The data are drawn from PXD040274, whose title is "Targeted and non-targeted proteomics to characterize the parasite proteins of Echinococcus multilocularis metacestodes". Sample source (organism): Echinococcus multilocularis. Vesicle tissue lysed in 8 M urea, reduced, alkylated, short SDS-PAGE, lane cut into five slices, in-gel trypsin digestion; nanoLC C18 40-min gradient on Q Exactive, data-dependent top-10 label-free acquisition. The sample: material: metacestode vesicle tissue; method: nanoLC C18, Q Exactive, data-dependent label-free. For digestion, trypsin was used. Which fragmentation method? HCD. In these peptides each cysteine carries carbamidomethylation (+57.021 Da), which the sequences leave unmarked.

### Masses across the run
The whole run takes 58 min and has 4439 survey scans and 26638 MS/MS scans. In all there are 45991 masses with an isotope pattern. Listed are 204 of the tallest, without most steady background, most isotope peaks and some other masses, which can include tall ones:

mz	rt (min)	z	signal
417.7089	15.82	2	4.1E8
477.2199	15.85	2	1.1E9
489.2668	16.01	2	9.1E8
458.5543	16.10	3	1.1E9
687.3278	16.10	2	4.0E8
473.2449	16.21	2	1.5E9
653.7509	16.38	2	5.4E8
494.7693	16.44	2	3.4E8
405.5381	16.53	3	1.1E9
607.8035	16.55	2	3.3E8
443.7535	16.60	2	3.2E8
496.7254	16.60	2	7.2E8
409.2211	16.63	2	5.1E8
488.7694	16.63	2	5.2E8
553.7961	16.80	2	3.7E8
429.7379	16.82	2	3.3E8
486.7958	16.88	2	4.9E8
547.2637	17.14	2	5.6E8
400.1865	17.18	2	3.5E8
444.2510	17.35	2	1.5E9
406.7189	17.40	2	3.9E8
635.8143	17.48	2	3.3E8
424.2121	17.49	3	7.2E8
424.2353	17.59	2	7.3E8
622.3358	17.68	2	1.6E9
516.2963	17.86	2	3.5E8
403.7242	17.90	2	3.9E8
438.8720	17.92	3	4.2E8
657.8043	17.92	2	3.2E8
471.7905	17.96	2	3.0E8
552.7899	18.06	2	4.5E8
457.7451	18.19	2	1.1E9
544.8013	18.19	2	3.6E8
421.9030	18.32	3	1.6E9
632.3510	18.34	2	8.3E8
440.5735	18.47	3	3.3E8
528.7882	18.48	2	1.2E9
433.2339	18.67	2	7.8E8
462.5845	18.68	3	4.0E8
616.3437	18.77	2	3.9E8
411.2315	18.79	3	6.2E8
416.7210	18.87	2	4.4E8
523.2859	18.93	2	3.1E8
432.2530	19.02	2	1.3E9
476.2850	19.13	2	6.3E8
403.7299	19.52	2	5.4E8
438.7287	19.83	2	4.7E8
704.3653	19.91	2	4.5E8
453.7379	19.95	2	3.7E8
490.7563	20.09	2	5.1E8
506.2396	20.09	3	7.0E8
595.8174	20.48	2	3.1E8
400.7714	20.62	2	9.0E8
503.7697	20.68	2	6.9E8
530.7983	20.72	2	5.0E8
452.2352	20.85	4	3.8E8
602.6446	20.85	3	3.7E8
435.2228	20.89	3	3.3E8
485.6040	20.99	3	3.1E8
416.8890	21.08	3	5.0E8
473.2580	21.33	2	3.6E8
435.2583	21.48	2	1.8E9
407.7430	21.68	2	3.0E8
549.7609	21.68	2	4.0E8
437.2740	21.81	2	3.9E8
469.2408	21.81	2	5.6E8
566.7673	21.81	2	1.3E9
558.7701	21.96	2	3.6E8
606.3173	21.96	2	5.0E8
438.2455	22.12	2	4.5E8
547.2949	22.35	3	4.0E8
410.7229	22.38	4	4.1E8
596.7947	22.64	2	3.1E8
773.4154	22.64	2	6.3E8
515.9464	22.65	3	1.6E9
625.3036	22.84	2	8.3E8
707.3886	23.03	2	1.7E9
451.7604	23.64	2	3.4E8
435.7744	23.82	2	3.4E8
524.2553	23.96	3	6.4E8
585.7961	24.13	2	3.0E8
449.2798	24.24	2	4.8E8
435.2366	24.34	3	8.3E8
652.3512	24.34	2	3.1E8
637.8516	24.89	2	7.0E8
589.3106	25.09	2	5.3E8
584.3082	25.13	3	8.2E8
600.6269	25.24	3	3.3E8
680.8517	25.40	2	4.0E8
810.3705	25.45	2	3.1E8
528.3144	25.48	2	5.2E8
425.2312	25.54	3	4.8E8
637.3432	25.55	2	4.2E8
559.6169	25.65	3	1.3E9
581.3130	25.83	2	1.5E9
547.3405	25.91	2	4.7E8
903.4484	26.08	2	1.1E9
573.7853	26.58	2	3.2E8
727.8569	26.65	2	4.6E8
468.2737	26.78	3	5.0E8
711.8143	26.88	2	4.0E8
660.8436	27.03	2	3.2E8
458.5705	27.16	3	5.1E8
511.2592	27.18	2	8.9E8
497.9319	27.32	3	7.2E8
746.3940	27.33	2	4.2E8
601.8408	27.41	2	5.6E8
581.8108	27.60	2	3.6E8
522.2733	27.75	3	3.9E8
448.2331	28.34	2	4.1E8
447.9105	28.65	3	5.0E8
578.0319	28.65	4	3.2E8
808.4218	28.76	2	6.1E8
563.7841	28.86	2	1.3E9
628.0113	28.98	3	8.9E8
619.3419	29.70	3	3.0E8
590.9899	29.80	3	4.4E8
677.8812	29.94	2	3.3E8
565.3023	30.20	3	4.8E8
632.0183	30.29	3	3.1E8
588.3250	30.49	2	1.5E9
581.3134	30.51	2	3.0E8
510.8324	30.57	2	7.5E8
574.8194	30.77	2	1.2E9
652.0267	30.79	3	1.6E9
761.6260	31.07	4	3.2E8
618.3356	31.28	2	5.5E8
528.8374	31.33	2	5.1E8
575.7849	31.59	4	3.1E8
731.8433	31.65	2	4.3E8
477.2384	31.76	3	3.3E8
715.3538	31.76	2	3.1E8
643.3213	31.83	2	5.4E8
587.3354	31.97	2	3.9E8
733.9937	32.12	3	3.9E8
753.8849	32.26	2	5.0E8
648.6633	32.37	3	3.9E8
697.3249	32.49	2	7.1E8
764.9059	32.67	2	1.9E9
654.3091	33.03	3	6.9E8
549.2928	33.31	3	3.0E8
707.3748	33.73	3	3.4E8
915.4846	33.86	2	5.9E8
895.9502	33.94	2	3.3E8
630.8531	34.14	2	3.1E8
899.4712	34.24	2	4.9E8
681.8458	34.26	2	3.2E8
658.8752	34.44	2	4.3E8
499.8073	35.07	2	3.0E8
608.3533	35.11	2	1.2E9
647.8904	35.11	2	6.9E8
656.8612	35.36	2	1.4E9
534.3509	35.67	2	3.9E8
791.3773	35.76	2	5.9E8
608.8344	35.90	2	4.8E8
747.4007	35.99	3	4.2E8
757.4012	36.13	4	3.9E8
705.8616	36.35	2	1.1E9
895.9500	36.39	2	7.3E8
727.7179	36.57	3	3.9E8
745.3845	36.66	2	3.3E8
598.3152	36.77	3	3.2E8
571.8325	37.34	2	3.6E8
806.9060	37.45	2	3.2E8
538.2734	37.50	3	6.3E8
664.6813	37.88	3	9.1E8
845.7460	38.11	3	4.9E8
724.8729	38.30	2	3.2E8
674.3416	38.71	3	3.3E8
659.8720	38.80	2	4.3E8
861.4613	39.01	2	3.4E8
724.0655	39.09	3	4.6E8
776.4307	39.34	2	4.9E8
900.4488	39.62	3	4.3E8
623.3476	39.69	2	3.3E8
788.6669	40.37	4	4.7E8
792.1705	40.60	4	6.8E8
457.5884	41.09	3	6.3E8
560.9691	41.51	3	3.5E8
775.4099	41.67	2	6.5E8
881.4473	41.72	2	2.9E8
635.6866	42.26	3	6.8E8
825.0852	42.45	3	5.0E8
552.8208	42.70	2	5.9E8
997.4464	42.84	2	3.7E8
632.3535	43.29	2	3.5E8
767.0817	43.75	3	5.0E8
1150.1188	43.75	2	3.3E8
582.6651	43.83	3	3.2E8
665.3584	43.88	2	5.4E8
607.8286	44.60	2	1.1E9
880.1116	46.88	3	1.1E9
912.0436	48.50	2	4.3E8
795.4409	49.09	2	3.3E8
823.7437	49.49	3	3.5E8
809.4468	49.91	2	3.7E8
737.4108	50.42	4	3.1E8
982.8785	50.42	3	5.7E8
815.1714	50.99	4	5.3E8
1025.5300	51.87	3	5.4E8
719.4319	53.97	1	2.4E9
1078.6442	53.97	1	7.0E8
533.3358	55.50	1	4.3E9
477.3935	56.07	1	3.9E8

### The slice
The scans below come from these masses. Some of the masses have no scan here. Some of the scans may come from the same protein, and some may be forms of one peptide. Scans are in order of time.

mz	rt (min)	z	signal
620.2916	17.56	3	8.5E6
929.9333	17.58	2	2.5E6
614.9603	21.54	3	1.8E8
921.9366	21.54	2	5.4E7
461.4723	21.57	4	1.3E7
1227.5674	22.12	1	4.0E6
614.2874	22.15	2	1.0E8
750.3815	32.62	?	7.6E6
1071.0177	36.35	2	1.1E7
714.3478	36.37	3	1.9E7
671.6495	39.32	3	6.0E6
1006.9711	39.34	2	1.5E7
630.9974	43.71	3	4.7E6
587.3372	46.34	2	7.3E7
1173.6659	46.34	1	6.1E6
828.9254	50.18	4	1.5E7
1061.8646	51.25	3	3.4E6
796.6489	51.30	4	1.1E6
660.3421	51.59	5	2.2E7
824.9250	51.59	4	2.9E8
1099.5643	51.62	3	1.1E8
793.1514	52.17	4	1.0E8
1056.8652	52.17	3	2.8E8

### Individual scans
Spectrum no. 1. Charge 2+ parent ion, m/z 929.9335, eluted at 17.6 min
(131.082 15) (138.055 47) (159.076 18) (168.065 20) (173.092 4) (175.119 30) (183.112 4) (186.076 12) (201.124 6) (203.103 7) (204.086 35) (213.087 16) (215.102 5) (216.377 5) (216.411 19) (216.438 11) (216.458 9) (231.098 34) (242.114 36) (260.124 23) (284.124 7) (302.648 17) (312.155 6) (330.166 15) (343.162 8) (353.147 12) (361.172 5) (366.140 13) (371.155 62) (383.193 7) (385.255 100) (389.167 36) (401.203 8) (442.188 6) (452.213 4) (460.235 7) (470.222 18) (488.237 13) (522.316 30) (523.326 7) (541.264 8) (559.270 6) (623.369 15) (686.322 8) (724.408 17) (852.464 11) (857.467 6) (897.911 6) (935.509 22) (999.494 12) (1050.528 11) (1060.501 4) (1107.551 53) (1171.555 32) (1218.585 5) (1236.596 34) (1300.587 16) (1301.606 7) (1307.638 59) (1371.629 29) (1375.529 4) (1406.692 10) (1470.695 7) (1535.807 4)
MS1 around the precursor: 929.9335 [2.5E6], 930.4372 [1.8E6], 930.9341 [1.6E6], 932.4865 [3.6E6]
Leading candidate: SATEVAEGDM(ox)QTTHPIR
ID confidence: near certain, 99%
From: 14-3-3 protein (EmuJ_001192500, A0A068Y0R4)
Identified fragments: a2 131.082, b2 159.076, int AT 173.092, y1 175.119, int TT 203.103, int TE-H2O 213.087, int TE 231.098, b3-H2O 242.114, b3 260.124, int TEV-H2O 312.155, int TEV 330.166, a4 361.172, b4-H2O 371.155, y3 385.255, b4 389.167, int ATEV 401.203, b5-H2O 470.222, b5 488.237, y4 522.316, b6-H2O 541.264, b6 559.270, y5 623.369, y12²⁺ 686.322, y6 724.408, y7 852.464, y8-CH4SO 935.509, y8 999.494, y9-CH4SO 1050.528, y10-CH4SO 1107.551, y10 1171.555, y11-CH4SO 1236.596, y11 1300.587, y12-CH4SO 1307.638, y12 1371.629, y13-CH4SO 1406.692, y13 1470.695

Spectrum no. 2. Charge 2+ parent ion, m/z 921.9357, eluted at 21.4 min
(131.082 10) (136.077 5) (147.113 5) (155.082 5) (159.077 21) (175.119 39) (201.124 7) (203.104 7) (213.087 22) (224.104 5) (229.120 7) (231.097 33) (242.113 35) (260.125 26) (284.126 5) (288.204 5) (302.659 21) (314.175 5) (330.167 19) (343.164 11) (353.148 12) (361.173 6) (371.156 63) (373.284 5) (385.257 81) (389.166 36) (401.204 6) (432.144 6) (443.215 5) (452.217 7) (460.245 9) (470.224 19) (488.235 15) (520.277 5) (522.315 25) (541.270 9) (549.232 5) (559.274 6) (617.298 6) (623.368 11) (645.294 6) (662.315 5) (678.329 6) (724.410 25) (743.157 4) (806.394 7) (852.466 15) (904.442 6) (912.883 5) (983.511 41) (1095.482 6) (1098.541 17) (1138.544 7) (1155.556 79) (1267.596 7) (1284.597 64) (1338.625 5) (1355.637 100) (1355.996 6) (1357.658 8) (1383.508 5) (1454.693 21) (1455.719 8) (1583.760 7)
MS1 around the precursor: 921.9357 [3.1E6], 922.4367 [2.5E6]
Compared with scan 1, this peptide measures about 16.00 Da lighter. The peaks in common include that scan's b5, b6, y1, y3, y4, y5, y6 and y7. Moved by the same mass, divided by the ion's charge: scan 1's y8 to 983.511, y10 to 1155.556, y11 to 1284.597, y12 to 1355.637, y12²⁺ to 678.329.
Leading candidate: SATEVAEGDMQTTHPIR
ID confidence: near certain, 99%
From: 14-3-3 protein (EmuJ_001192500, A0A068Y0R4)
Identified fragments: a2 131.082, b2 159.077, y1 175.119, int EV-CO 201.124, int TT 203.104, int TE-H2O 213.087, int EV 229.120, int TE 231.097, b3-H2O 242.113, b3 260.125, y2 288.204, int TEV 330.167, a4 361.173, b4-H2O 371.156, y3 385.257, b4 389.166, int ATEV 401.204, b5-H2O 470.224, b5 488.235, y4 522.315, b6-H2O 541.270, b6 559.274, y5 623.368, y12²⁺ 678.329, y6 724.410, y7 852.466, y8 983.511, y9 1098.541, y10-NH3 1138.544, y10 1155.556, y11 1284.597, y12-NH3 1338.625, y12 1355.637, y13 1454.693, y14 1583.760

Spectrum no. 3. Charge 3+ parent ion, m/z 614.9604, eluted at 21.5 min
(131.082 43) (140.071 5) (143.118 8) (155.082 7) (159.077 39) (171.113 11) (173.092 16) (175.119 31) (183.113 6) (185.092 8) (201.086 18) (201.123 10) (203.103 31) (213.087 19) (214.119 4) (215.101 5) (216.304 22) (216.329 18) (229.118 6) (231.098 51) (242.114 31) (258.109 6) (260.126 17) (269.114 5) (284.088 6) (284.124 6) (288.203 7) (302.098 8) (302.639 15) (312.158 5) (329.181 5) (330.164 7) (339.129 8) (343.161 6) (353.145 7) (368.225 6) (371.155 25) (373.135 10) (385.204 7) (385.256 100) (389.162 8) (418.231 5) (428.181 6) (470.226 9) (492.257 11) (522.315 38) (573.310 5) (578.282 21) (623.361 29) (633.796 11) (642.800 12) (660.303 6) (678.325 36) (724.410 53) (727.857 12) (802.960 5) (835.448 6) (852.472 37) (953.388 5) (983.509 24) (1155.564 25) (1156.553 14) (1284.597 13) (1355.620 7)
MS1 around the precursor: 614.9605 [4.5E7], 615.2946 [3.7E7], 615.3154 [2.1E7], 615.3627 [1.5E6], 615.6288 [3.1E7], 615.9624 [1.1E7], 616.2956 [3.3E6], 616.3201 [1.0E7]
The same neutral mass as scan 2, in a different charge state and at about the same time. Shared peaks include scan 2's y5, y6, y7, y8, y10, y11, y12 and y12²⁺.
Leading candidate: SATEVAEGDMQTTHPIR
ID confidence: near certain, 99%
From: 14-3-3 protein (EmuJ_001192500, A0A068Y0R4)
Identified fragments: a2 131.082, int VA-CO 143.118, int AT-H2O 155.082, b2 159.077, int VA 171.113, int AT 173.092, y1 175.119, int TT-H2O 185.092, int AE 201.086, int EV-CO 201.123, int TT 203.103, int TE-H2O 213.087, int EV 229.118, int TE 231.098, b3-H2O 242.114, int AEG 258.109, b3 260.126, int EGD-H2O 284.088, y2 288.203, int EGD 302.098, int TEV-H2O 312.158, int TEV 330.164, y3-NH3 368.225, b4-H2O 371.155, int AEGD 373.135, y3 385.256, b4 389.162, y7-NH3²⁺ 418.231, b5-H2O 470.226, y8²⁺ 492.257, y4 522.315, y10²⁺ 578.282, y5 623.361, y11-H2O²⁺ 633.796, y11²⁺ 642.800, y12²⁺ 678.325, y6 724.410, y13²⁺ 727.857, y7-NH3 835.448, y7 852.472, y8 983.509, y10 1155.564, y11 1284.597, y12 1355.620

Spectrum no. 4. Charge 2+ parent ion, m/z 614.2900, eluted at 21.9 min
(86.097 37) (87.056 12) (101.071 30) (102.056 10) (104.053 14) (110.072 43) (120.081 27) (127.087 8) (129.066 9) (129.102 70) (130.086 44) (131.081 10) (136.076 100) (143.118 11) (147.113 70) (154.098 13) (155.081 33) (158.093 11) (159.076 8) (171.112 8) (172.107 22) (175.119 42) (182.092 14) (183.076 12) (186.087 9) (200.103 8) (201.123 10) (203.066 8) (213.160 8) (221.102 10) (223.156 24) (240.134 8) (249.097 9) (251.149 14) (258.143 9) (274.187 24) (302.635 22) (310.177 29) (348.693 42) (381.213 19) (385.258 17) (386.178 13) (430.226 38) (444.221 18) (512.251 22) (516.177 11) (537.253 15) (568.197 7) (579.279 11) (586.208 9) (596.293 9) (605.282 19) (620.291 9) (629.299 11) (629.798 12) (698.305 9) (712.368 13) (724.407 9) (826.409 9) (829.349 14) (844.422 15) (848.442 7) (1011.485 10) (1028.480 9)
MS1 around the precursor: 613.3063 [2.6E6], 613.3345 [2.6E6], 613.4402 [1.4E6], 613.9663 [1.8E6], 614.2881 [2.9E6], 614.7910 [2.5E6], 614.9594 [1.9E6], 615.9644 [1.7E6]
Leading candidate: QASDNSLMAYK
ID confidence: near certain, 99%
From: 14-3-3 protein (EmuJ_001192500, A0A068Y0R4)
Identified fragments: immonium L/I 86.097, immonium N 87.056, a1 101.071, immonium M 104.053, y1-H2O 129.102, y1-NH3 130.086, int AS-CO 131.081, immonium Y 136.076, y1 147.113, int AS 159.076, a2 172.107, b2-H2O 182.092, b2-NH3 183.076, b2 200.103, int SL 201.123, int SD 203.066, y2 310.177, y3 381.213, y4 512.251, b6-NH3 586.208, p-H2O²⁺ 605.282, b7-H2O 698.305, y6 712.368, y7 826.409, b8-H2O 829.349, y9 1028.480

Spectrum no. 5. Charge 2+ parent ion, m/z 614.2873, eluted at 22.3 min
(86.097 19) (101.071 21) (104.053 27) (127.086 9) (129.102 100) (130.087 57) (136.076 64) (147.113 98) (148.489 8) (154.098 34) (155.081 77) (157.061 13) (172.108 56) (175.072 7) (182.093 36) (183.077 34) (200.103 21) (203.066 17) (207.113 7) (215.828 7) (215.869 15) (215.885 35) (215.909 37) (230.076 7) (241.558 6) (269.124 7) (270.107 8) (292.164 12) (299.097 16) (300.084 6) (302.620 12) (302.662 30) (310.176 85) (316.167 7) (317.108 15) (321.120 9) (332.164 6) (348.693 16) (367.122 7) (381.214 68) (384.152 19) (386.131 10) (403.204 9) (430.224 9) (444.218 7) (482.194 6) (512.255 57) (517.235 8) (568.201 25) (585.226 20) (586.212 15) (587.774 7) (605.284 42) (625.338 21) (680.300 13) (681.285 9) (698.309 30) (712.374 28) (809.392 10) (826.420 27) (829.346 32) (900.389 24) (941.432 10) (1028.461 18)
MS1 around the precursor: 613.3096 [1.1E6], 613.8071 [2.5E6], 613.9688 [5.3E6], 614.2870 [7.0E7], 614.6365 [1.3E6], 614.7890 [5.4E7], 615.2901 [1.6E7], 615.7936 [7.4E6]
The same precursor as scan 4 and at about the same time. The peaks in common include scan 4's b2, y1, y2, y3, y4, y6, y7 and y9.
Leading candidate: QASDNSLMAYK
ID confidence: near certain, 99%
From: 14-3-3 protein (EmuJ_001192500, A0A068Y0R4)
Identified fragments: immonium L/I 86.097, a1 101.071, immonium M 104.053, y1-H2O 129.102, y1-NH3 130.087, immonium Y 136.076, y1 147.113, a2 172.108, int SD-CO 175.072, b2-H2O 182.093, b2-NH3 183.077, b2 200.103, int SD 203.066, int DN 230.076, b3-H2O 269.124, b3-NH3 270.107, y2-H2O 292.164, int SDN-H2O 299.097, y2 310.176, int LMA 316.167, int SDN 317.108, int SLM 332.164, y3 381.214, b4-H2O 384.152, int SLMA 403.204, y4 512.255, b6-H2O 585.226, b6-NH3 586.212, p-H2O²⁺ 605.284, y5 625.338, b7-H2O 698.309, y6 712.374, y7-NH3 809.392, y7 826.420, b8-H2O 829.346, b9-H2O 900.389, y8 941.432, y9 1028.461

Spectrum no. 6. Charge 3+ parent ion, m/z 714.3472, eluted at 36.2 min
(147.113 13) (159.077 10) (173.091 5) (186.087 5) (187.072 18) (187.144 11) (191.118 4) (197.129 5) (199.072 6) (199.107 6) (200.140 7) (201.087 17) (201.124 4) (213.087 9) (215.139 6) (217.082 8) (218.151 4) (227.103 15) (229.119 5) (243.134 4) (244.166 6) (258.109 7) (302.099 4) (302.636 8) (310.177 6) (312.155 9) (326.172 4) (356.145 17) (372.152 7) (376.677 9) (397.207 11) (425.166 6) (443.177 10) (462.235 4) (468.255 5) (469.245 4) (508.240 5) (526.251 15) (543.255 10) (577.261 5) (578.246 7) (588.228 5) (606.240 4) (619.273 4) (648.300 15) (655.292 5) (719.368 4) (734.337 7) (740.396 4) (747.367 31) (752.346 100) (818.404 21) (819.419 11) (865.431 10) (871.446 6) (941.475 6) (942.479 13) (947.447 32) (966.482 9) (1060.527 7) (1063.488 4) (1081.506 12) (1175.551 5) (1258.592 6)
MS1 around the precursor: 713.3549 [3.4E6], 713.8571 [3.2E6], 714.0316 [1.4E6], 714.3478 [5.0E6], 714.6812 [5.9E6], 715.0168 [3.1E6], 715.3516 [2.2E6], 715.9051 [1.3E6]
Leading candidate: KAFDDAVAELDTLPEESYK
ID confidence: near certain, 99%
From: 14-3-3 protein (EmuJ_001192500, A0A068Y0R4)
Identified fragments: y1 147.113, int DA-CO 159.077, int AE-CO 173.091, int DA 187.072, int TL-CO 187.144, int TL-H2O 197.129, int DT-H2O 199.072, y3²⁺ 199.107, b2 200.140, int AE 201.087, int LD-CO 201.124, int TL 215.139, int DT 217.082, int PE 227.103, int LD 229.119, int EL 243.134, int DDA 302.099, y2 310.177, int PEE 356.145, y6²⁺ 376.677, y3 397.207, int PEES 443.177, b4 462.235, y4-H2O 508.240, y4 526.251, b5 577.261, int PEESY 606.240, b6 648.300, y5 655.292, a7 719.368, y6-H2O 734.337, b7 747.367, y6 752.346, b8 818.404, y7 865.431, b9 947.447, y8 966.482, b10 1060.527, y9-H2O 1063.488, y9 1081.506, b11 1175.551, b12-H2O 1258.592

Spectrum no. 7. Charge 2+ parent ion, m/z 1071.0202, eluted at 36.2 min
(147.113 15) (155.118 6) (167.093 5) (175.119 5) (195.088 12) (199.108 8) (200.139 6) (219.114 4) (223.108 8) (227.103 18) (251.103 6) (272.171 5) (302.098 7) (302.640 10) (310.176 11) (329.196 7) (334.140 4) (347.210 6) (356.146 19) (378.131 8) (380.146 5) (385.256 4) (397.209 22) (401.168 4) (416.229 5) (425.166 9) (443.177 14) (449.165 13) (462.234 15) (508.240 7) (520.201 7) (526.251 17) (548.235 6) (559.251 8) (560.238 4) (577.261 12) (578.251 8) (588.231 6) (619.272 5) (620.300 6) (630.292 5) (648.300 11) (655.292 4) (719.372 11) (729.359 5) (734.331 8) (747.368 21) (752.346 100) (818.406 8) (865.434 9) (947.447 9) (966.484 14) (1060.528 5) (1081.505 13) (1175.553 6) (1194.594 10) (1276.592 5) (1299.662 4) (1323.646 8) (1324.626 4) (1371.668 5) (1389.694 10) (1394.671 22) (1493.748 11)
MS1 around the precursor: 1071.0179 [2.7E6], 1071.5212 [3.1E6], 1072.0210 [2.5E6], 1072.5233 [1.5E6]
The same neutral mass as scan 6, in a different charge state and at about the same time. Recurring here: that scan's y2, y3, y4, y5, y6, y7, y8 and y9.
Leading candidate: KAFDDAVAELDTLPEESYK
ID confidence: near certain, 99%
From: 14-3-3 protein (EmuJ_001192500, A0A068Y0R4)
Identified fragments: y1 147.113, int PE-CO 199.108, b2 200.139, int AF 219.114, int SY-CO 223.108, int PE 227.103, int SY 251.103, int DDA 302.098, y2 310.176, b3-H2O 329.196, int AFD 334.140, b3 347.210, int PEE 356.146, int FDD 378.131, int ESY 380.146, y3 397.209, int DDAV 401.168, int PEES 443.177, int AFDD 449.165, b4 462.234, y4-H2O 508.240, y4 526.251, b5-H2O 559.251, b5-NH3 560.238, b5 577.261, a6 620.300, b6-H2O 630.292, b6 648.300, y5 655.292, a7 719.372, b7-H2O 729.359, y6-H2O 734.331, b7 747.368, y6 752.346, b8 818.406, y7 865.434, b9 947.447, y8 966.484, b10 1060.528, y9 1081.505, b11 1175.553, y10 1194.594, y11 1323.646, b13-H2O 1371.668, b13 1389.694, y12 1394.671, y13 1493.748

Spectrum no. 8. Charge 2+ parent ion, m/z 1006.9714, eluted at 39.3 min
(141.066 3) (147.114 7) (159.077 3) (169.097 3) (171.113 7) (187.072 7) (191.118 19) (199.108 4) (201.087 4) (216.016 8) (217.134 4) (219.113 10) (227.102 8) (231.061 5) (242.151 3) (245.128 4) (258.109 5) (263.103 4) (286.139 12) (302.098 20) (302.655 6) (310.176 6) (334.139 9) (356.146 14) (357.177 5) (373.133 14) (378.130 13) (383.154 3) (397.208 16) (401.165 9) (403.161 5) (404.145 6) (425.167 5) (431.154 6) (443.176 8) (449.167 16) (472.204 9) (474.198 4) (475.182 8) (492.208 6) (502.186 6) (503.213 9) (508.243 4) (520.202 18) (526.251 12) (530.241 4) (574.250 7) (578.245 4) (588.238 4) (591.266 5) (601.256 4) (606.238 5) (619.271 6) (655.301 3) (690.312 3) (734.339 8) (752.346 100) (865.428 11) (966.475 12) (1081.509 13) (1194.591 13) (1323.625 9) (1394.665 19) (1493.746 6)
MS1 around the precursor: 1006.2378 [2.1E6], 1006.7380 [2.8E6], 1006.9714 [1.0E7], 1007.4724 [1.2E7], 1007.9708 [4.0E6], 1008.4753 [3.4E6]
Against scan 6, the neutral mass is about 128.09 Da lighter. The peaks in common include that scan's y2, y3, y4, y5, y6, y7, y8 and y9. Shifted by that mass: scan 6's b4 to 334.139 (b3 here), b5 to 449.167 (b4 here), b6 to 520.202 (b5 here), b7 to 619.271 (b6 here), b8 to 690.312 (b7 here).
Leading candidate: AFDDAVAELDTLPEESYK
ID confidence: near certain, 99%
From: 14-3-3 protein (EmuJ_001192500, A0A068Y0R4)
Identified fragments: y1 147.114, int DA-CO 159.077, int AV 171.113, int DA 187.072, a2 191.118, int PE-CO 199.108, int AE 201.087, b2 219.113, int PE 227.102, int DD 231.061, int AVA 242.151, int FD 263.103, int DAV 286.139, int DDA 302.098, y2 310.176, b3 334.139, int PEE 356.146, int DAVA 357.177, int FDD 378.130, y3 397.208, int DDAV 401.165, b4-H2O 431.154, int PEES 443.176, b4 449.167, a5 492.208, b5-H2O 502.186, y4-H2O 508.243, b5 520.202, y4 526.251, b6-H2O 601.256, int PEESY 606.238, b6 619.271, y5 655.301, b7 690.312, y6-H2O 734.339, y6 752.346, y7 865.428, y8 966.475, y9 1081.509, y10 1194.591, y11 1323.625, y12 1394.665, y13 1493.746

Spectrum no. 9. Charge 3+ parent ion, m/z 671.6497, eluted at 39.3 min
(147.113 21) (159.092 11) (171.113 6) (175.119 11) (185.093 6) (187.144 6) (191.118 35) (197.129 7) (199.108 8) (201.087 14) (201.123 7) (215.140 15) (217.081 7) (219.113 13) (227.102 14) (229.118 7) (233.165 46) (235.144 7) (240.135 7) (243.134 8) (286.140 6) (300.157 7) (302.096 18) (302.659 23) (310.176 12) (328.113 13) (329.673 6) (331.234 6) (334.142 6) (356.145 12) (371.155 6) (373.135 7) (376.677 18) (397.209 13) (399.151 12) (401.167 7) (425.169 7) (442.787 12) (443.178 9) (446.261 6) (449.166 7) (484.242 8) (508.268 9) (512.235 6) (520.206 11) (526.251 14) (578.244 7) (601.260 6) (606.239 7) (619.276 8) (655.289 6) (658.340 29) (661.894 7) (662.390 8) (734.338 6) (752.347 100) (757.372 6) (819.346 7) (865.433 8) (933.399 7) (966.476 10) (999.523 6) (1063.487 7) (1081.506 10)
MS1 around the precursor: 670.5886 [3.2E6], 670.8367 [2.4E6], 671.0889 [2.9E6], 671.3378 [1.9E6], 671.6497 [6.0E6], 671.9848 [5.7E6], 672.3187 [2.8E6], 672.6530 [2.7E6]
The same neutral mass as scan 8, at another charge and at about the same time. The peaks in common include that scan's y2, y3, y4, y5, y6, y7, y8 and y9.
Leading candidate: AFDDAVAELDTLPEESYK
ID confidence: near certain, 99%
From: 14-3-3 protein (EmuJ_001192500, A0A068Y0R4)
Identified fragments: y1 147.113, int AV 171.113, int TL-CO 187.144, a2 191.118, int TL-H2O 197.129, y3²⁺ 199.108, int AE 201.087, int LD-CO 201.123, int TL 215.140, int DT 217.081, b2 219.113, int PE 227.102, int LD 229.118, int EL 243.134, int DAV 286.140, int VAE 300.157, int DDA 302.096, y2 310.176, b3 334.142, int PEE 356.145, y6²⁺ 376.677, y3 397.209, int DDAV 401.167, int PEES 443.178, b4 449.166, b5 520.206, y4 526.251, b6-H2O 601.260, int PEESY 606.239, b6 619.276, y5 655.289, y6-H2O 734.338, y6 752.347, b8 819.346, y7 865.433, y8 966.476, y9-H2O 1063.487, y9 1081.506

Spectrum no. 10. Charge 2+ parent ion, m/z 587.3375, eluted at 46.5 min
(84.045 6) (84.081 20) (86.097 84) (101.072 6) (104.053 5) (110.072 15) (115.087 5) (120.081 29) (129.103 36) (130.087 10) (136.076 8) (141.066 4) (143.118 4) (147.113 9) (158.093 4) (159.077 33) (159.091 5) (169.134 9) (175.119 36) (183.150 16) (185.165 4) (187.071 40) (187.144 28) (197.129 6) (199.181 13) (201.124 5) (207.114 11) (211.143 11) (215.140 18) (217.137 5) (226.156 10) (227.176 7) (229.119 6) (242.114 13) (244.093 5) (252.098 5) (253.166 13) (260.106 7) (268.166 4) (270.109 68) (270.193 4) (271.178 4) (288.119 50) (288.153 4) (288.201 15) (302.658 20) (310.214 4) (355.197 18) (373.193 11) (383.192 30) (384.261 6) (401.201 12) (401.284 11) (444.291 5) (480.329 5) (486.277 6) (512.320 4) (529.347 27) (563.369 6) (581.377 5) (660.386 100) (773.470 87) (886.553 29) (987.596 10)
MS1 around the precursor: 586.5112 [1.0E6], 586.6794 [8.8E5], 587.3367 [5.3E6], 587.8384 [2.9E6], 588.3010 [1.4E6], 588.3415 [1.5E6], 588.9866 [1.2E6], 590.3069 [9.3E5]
Leading candidate: DATLIMQLLR
ID confidence: near certain, 99%
From: 14-3-3 protein (EmuJ_001192500, A0A068Y0R4)
Identified fragments: immonium Q-NH3 84.045, immonium L/I 86.097, immonium Q 101.072, immonium M 104.053, y1-NH3 158.093, a2 159.077, y1 175.119, b2 187.071, int TL-CO 187.144, int TL-H2O 197.129, int LI-CO 199.181, int TL 215.140, int LI 227.176, int MQ 260.106, b3-H2O 270.109, y2-H2O 270.193, y2-NH3 271.178, b3 288.119, y2 288.201, b4-H2O 383.192, y3-NH3 384.261, b4 401.201, y3 401.284, int LIMQ 486.277, y4-NH3 512.320, y4 529.347, y5 660.386, y6 773.470, y7 886.553, y8 987.596

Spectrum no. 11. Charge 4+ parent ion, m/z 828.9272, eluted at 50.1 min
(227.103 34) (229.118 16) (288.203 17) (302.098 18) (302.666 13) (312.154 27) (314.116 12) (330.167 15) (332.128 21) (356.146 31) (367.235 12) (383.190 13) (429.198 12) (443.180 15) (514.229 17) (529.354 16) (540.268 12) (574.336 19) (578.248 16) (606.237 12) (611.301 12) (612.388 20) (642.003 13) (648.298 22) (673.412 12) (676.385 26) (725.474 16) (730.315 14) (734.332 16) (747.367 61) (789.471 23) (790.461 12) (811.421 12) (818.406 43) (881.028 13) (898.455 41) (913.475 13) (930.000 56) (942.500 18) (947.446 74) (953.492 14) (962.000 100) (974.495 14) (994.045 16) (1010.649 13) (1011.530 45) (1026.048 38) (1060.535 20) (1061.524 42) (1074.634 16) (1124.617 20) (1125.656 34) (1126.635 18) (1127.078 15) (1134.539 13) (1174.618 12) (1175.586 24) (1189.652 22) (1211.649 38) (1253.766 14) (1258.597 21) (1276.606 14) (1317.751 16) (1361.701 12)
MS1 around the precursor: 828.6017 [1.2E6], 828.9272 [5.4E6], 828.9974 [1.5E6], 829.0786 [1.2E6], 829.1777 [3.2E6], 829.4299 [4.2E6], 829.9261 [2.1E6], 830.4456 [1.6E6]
Leading candidate: KAFDDAVAELDTLPEESYKDATLIM(ox)QLLR via the M+1 peak
ID confidence: near certain, 99%
From: 14-3-3 protein (EmuJ_001192500, A0A068Y0R4)
Identified fragments: y2 288.203, int DDA 302.098, int LDT-H2O 312.154, int LDT 330.167, int PEE 356.146, int AELD 429.198, int PEES 443.180, y4 529.354, int PEESY 606.237, b6 648.298, y5 676.385, int PEESYK 734.332, b7 747.367, y6 789.471, b8 818.406, y15²⁺ 913.475, y16-CH4SO²⁺ 930.000, b9 947.446, y16-NH3²⁺ 953.492, y16²⁺ 962.000, b10 1060.535, y9 1074.634, y10-CH4SO 1125.656, y20-NH3²⁺ 1174.618, y10 1189.652, y11-CH4SO 1253.766, b12-H2O 1258.597, b12 1276.606, y11 1317.751

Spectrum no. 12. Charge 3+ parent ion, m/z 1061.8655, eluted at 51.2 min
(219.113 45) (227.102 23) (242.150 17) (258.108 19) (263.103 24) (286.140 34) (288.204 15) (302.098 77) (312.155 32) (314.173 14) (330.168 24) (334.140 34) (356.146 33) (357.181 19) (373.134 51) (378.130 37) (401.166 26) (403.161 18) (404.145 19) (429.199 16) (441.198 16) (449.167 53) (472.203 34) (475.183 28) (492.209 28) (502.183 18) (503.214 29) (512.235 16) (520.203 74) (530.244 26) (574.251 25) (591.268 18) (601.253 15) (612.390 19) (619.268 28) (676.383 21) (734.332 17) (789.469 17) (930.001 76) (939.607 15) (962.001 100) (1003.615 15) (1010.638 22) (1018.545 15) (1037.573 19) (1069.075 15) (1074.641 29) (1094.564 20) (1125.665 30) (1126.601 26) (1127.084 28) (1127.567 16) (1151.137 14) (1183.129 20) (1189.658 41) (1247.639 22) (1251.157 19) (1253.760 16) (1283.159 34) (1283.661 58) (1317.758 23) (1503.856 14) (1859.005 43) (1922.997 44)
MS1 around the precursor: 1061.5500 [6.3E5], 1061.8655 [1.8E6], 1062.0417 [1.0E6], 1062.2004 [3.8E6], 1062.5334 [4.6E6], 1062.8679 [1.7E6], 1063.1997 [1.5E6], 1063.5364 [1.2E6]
Relative to scan 8, this peptide measures about 1170.65 Da heavier. The peaks in common include scan 8's b2, b3, b4, b5 and b6. Shifted by that mass: that scan's y1 to 1317.758 (y11 here), y6 to 1922.997 (y16 here).
Leading candidate: AFDDAVAELDTLPEESYKDATLIM(ox)QLLR
ID confidence: near certain, 99%
From: 14-3-3 protein (EmuJ_001192500, A0A068Y0R4)
Identified fragments: b2 219.113, int AVA 242.150, int DAV 286.140, y2 288.204, int DDA 302.098, int LDT-H2O 312.155, int AEL 314.173, int LDT 330.168, b3 334.140, int PEE 356.146, int FDD 378.130, int DDAV 401.166, int AELD 429.199, b4 449.167, a5 492.209, b5 520.203, b6-H2O 601.253, b6 619.268, y5 676.383, y6 789.469, y16-CH4SO²⁺ 930.001, y8-CH4SO 939.607, y16²⁺ 962.001, y8 1003.615, y9-CH4SO 1010.638, y17²⁺ 1018.545, y18²⁺ 1069.075, y9 1074.641, y10-CH4SO 1125.665, y20²⁺ 1183.129, y10 1189.658, y21²⁺ 1247.639, y22-CH4SO²⁺ 1251.157, y11-CH4SO 1253.760, y22²⁺ 1283.159, y22²⁺+i 1283.661, y11 1317.758, y13-CH4SO 1503.856, y16-CH4SO 1859.005, y16 1922.997

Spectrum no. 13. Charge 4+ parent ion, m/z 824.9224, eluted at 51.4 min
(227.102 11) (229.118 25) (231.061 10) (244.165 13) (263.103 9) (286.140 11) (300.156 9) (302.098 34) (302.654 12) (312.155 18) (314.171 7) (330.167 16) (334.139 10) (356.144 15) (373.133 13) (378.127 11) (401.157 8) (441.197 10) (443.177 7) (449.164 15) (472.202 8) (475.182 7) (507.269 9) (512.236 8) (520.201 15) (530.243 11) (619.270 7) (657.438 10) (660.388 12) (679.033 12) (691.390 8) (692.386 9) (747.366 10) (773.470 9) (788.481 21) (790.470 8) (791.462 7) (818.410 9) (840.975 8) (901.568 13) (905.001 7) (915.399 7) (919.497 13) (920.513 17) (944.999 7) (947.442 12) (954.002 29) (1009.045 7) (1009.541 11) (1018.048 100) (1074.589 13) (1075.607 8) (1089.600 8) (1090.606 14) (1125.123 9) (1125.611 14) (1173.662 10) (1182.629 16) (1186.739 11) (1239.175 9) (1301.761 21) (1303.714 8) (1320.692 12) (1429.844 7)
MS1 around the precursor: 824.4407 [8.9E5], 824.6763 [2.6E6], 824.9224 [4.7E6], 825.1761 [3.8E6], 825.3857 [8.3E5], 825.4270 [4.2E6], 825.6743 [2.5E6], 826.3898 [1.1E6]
Leading candidate: no peptide assigned

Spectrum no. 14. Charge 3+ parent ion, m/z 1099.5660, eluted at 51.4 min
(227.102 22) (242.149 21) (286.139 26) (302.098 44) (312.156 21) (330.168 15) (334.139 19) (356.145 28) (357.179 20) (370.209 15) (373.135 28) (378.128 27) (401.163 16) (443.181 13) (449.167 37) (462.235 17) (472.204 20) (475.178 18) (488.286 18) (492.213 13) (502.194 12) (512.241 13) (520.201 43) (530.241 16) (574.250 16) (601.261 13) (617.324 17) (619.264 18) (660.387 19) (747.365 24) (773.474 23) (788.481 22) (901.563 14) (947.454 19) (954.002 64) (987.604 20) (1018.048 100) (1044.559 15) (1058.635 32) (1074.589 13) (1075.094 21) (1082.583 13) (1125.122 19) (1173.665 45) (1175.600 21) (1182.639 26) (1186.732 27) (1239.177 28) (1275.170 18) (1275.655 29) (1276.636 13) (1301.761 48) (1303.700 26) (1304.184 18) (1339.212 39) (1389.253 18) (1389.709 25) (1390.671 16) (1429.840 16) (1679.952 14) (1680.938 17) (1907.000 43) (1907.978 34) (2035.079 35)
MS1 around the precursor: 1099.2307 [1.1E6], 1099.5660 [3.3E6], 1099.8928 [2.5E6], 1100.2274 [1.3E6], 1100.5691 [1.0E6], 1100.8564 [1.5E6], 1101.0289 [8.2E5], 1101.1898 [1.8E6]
Leading candidate: not identified

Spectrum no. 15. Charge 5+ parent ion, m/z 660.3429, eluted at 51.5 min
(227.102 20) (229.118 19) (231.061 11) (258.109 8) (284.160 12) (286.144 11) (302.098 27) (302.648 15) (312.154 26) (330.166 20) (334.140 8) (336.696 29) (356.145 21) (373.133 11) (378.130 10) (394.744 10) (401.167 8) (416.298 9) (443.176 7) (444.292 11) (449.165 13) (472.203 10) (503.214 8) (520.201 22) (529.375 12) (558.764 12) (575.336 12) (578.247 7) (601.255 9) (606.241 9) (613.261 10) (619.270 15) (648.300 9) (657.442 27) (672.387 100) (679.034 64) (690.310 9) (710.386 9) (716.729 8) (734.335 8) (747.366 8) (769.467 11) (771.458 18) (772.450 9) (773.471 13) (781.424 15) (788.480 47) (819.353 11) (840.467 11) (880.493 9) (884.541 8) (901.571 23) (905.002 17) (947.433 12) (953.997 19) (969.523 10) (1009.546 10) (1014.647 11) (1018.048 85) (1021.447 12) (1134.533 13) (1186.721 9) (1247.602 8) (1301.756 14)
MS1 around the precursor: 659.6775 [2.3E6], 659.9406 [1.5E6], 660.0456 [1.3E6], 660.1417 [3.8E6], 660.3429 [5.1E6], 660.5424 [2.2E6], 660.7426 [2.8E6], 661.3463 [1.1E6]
Leading candidate: unknown

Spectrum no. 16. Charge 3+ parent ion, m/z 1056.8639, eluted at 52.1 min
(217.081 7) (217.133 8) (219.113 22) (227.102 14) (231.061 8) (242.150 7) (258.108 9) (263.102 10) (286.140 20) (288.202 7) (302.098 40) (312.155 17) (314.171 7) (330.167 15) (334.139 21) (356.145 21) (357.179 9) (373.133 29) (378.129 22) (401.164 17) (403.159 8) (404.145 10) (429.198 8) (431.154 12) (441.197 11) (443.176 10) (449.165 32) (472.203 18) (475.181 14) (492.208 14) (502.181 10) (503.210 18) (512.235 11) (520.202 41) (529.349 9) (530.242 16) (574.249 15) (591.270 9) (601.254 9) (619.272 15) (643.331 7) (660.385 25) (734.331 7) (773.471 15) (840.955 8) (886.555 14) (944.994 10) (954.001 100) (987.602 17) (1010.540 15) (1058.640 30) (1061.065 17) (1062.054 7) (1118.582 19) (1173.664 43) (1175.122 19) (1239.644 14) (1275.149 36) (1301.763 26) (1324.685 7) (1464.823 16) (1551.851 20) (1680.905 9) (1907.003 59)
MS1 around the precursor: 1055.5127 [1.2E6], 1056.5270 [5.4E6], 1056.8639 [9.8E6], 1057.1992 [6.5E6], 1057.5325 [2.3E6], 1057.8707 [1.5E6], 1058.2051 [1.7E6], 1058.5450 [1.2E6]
Leading candidate: AFDDAVAELDTLPEESYKDATLIMQLLR via the M+1 peak
ID confidence: near certain, 99%
From: 14-3-3 protein (EmuJ_001192500, A0A068Y0R4)
Identified fragments: int DT 217.081, b2 219.113, int PE 227.102, int DD 231.061, int QL 242.150, int FD 263.102, int DAV 286.140, y2 288.202, int DDA 302.098, int LDT-H2O 312.155, int AEL 314.171, int LDT 330.167, b3 334.139, int PEE 356.145, int DAVA 357.179, int FDD 378.129, int DDAV 401.164, int AELD 429.198, b4-H2O 431.154, int PEES 443.176, b4 449.165, a5 492.208, b5 520.202, y4 529.349, b6-H2O 601.254, b6 619.272, y5 660.385, int PEESYK 734.331, y6 773.471, y14²⁺ 840.955, y7 886.555, y16-H2O²⁺ 944.994, y16²⁺ 954.001, y8 987.602, y17²⁺ 1010.540, y9 1058.640, y18²⁺ 1061.065, y19²⁺ 1118.582, y10 1173.664, y20²⁺ 1175.122, y21²⁺ 1239.644, y22²⁺ 1275.149, y11 1301.763, y23²⁺ 1324.685, y12 1464.823, y13 1551.851, y14 1680.905, y16 1907.003

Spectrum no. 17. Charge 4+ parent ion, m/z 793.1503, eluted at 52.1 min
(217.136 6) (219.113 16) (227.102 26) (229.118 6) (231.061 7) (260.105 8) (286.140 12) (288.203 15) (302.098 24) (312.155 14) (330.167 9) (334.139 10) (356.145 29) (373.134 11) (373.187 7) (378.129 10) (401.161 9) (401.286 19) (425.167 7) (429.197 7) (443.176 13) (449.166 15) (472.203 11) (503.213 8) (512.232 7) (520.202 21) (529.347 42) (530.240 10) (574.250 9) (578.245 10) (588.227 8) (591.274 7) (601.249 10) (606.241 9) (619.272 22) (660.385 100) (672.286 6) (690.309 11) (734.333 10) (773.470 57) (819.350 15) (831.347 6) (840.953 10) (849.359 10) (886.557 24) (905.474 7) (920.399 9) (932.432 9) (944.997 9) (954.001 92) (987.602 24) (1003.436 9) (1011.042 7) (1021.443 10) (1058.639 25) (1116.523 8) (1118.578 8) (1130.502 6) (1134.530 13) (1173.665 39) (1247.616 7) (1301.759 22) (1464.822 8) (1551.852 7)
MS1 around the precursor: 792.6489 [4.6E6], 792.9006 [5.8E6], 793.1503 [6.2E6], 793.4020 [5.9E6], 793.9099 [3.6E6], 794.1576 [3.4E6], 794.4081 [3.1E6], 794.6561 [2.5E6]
Leading candidate: AFDDAVAELDTLPEESYKDATLIMQLLR via the M+2 peak
ID confidence: near certain, 99%
From: 14-3-3 protein (EmuJ_001192500, A0A068Y0R4)
Identified fragments: b2 219.113, int PE 227.102, int LD 229.118, int DD 231.061, int MQ 260.105, int DAV 286.140, y2 288.203, int DDA 302.098, int LDT-H2O 312.155, int LDT 330.167, b3 334.139, int PEE 356.145, int FDD 378.129, y3 401.286, int AELD 429.197, int PEES 443.176, b4 449.166, b5 520.202, y4 529.347, a6 591.274, int PEESY 606.241, b6 619.272, y5 660.385, b7 690.309, int PEESYK 734.333, y6 773.470, b8 819.350, y14²⁺ 840.953, y7 886.557, y15²⁺ 905.474, b9 932.432, y16-H2O²⁺ 944.997, y16²⁺ 954.001, y8 987.602, y9 1058.639, y19²⁺ 1118.578, b11-H2O 1130.502, y10 1173.665, y11 1301.759, y12 1464.822, y13 1551.852

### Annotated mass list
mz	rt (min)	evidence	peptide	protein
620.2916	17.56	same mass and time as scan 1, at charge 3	SATEVAEGDM(ox)QTTHPIR	14-3-3 protein (A0A068Y0R4)
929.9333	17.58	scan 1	SATEVAEGDM(ox)QTTHPIR	14-3-3 protein (A0A068Y0R4)
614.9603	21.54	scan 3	SATEVAEGDMQTTHPIR	14-3-3 protein (A0A068Y0R4)
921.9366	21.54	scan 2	SATEVAEGDMQTTHPIR	14-3-3 protein (A0A068Y0R4)
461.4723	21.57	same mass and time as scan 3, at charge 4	SATEVAEGDMQTTHPIR	14-3-3 protein (A0A068Y0R4)
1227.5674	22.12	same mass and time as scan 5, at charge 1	QASDNSLMAYK	14-3-3 protein (A0A068Y0R4)
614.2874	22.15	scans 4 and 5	QASDNSLMAYK	14-3-3 protein (A0A068Y0R4)
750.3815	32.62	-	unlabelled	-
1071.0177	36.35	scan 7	KAFDDAVAELDTLPEESYK	14-3-3 protein (A0A068Y0R4)
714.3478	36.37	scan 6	KAFDDAVAELDTLPEESYK	14-3-3 protein (A0A068Y0R4)
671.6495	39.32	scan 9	AFDDAVAELDTLPEESYK	14-3-3 protein (A0A068Y0R4)
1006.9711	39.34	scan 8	AFDDAVAELDTLPEESYK	14-3-3 protein (A0A068Y0R4)
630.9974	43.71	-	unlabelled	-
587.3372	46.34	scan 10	DATLIMQLLR	14-3-3 protein (A0A068Y0R4)
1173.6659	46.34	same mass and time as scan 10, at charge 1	DATLIMQLLR	14-3-3 protein (A0A068Y0R4)
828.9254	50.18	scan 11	KAFDDAVAELDTLPEESYKDATLIM(ox)QLLR via the M+1 peak	14-3-3 protein (A0A068Y0R4)
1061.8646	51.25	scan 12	AFDDAVAELDTLPEESYKDATLIM(ox)QLLR	14-3-3 protein (A0A068Y0R4)
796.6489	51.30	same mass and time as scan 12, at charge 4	AFDDAVAELDTLPEESYKDATLIM(ox)QLLR	14-3-3 protein (A0A068Y0R4)
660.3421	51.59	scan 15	unlabelled	-
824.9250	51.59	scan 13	unlabelled	-
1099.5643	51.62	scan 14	unlabelled	-
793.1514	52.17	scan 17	AFDDAVAELDTLPEESYKDATLIMQLLR via the M+2 peak	14-3-3 protein (A0A068Y0R4)
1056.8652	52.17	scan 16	AFDDAVAELDTLPEESYKDATLIMQLLR via the M+1 peak	14-3-3 protein (A0A068Y0R4)

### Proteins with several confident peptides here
- Scans 1, 2, 3, 4, 5, 6, 7, 8, 9, 10, 11, 12, 16 and 17: 7 peptides of 14-3-3 protein (EmuJ_001192500, A0A068Y0R4). These scans cover residues 143-170 and 197-225 of its 249 residues.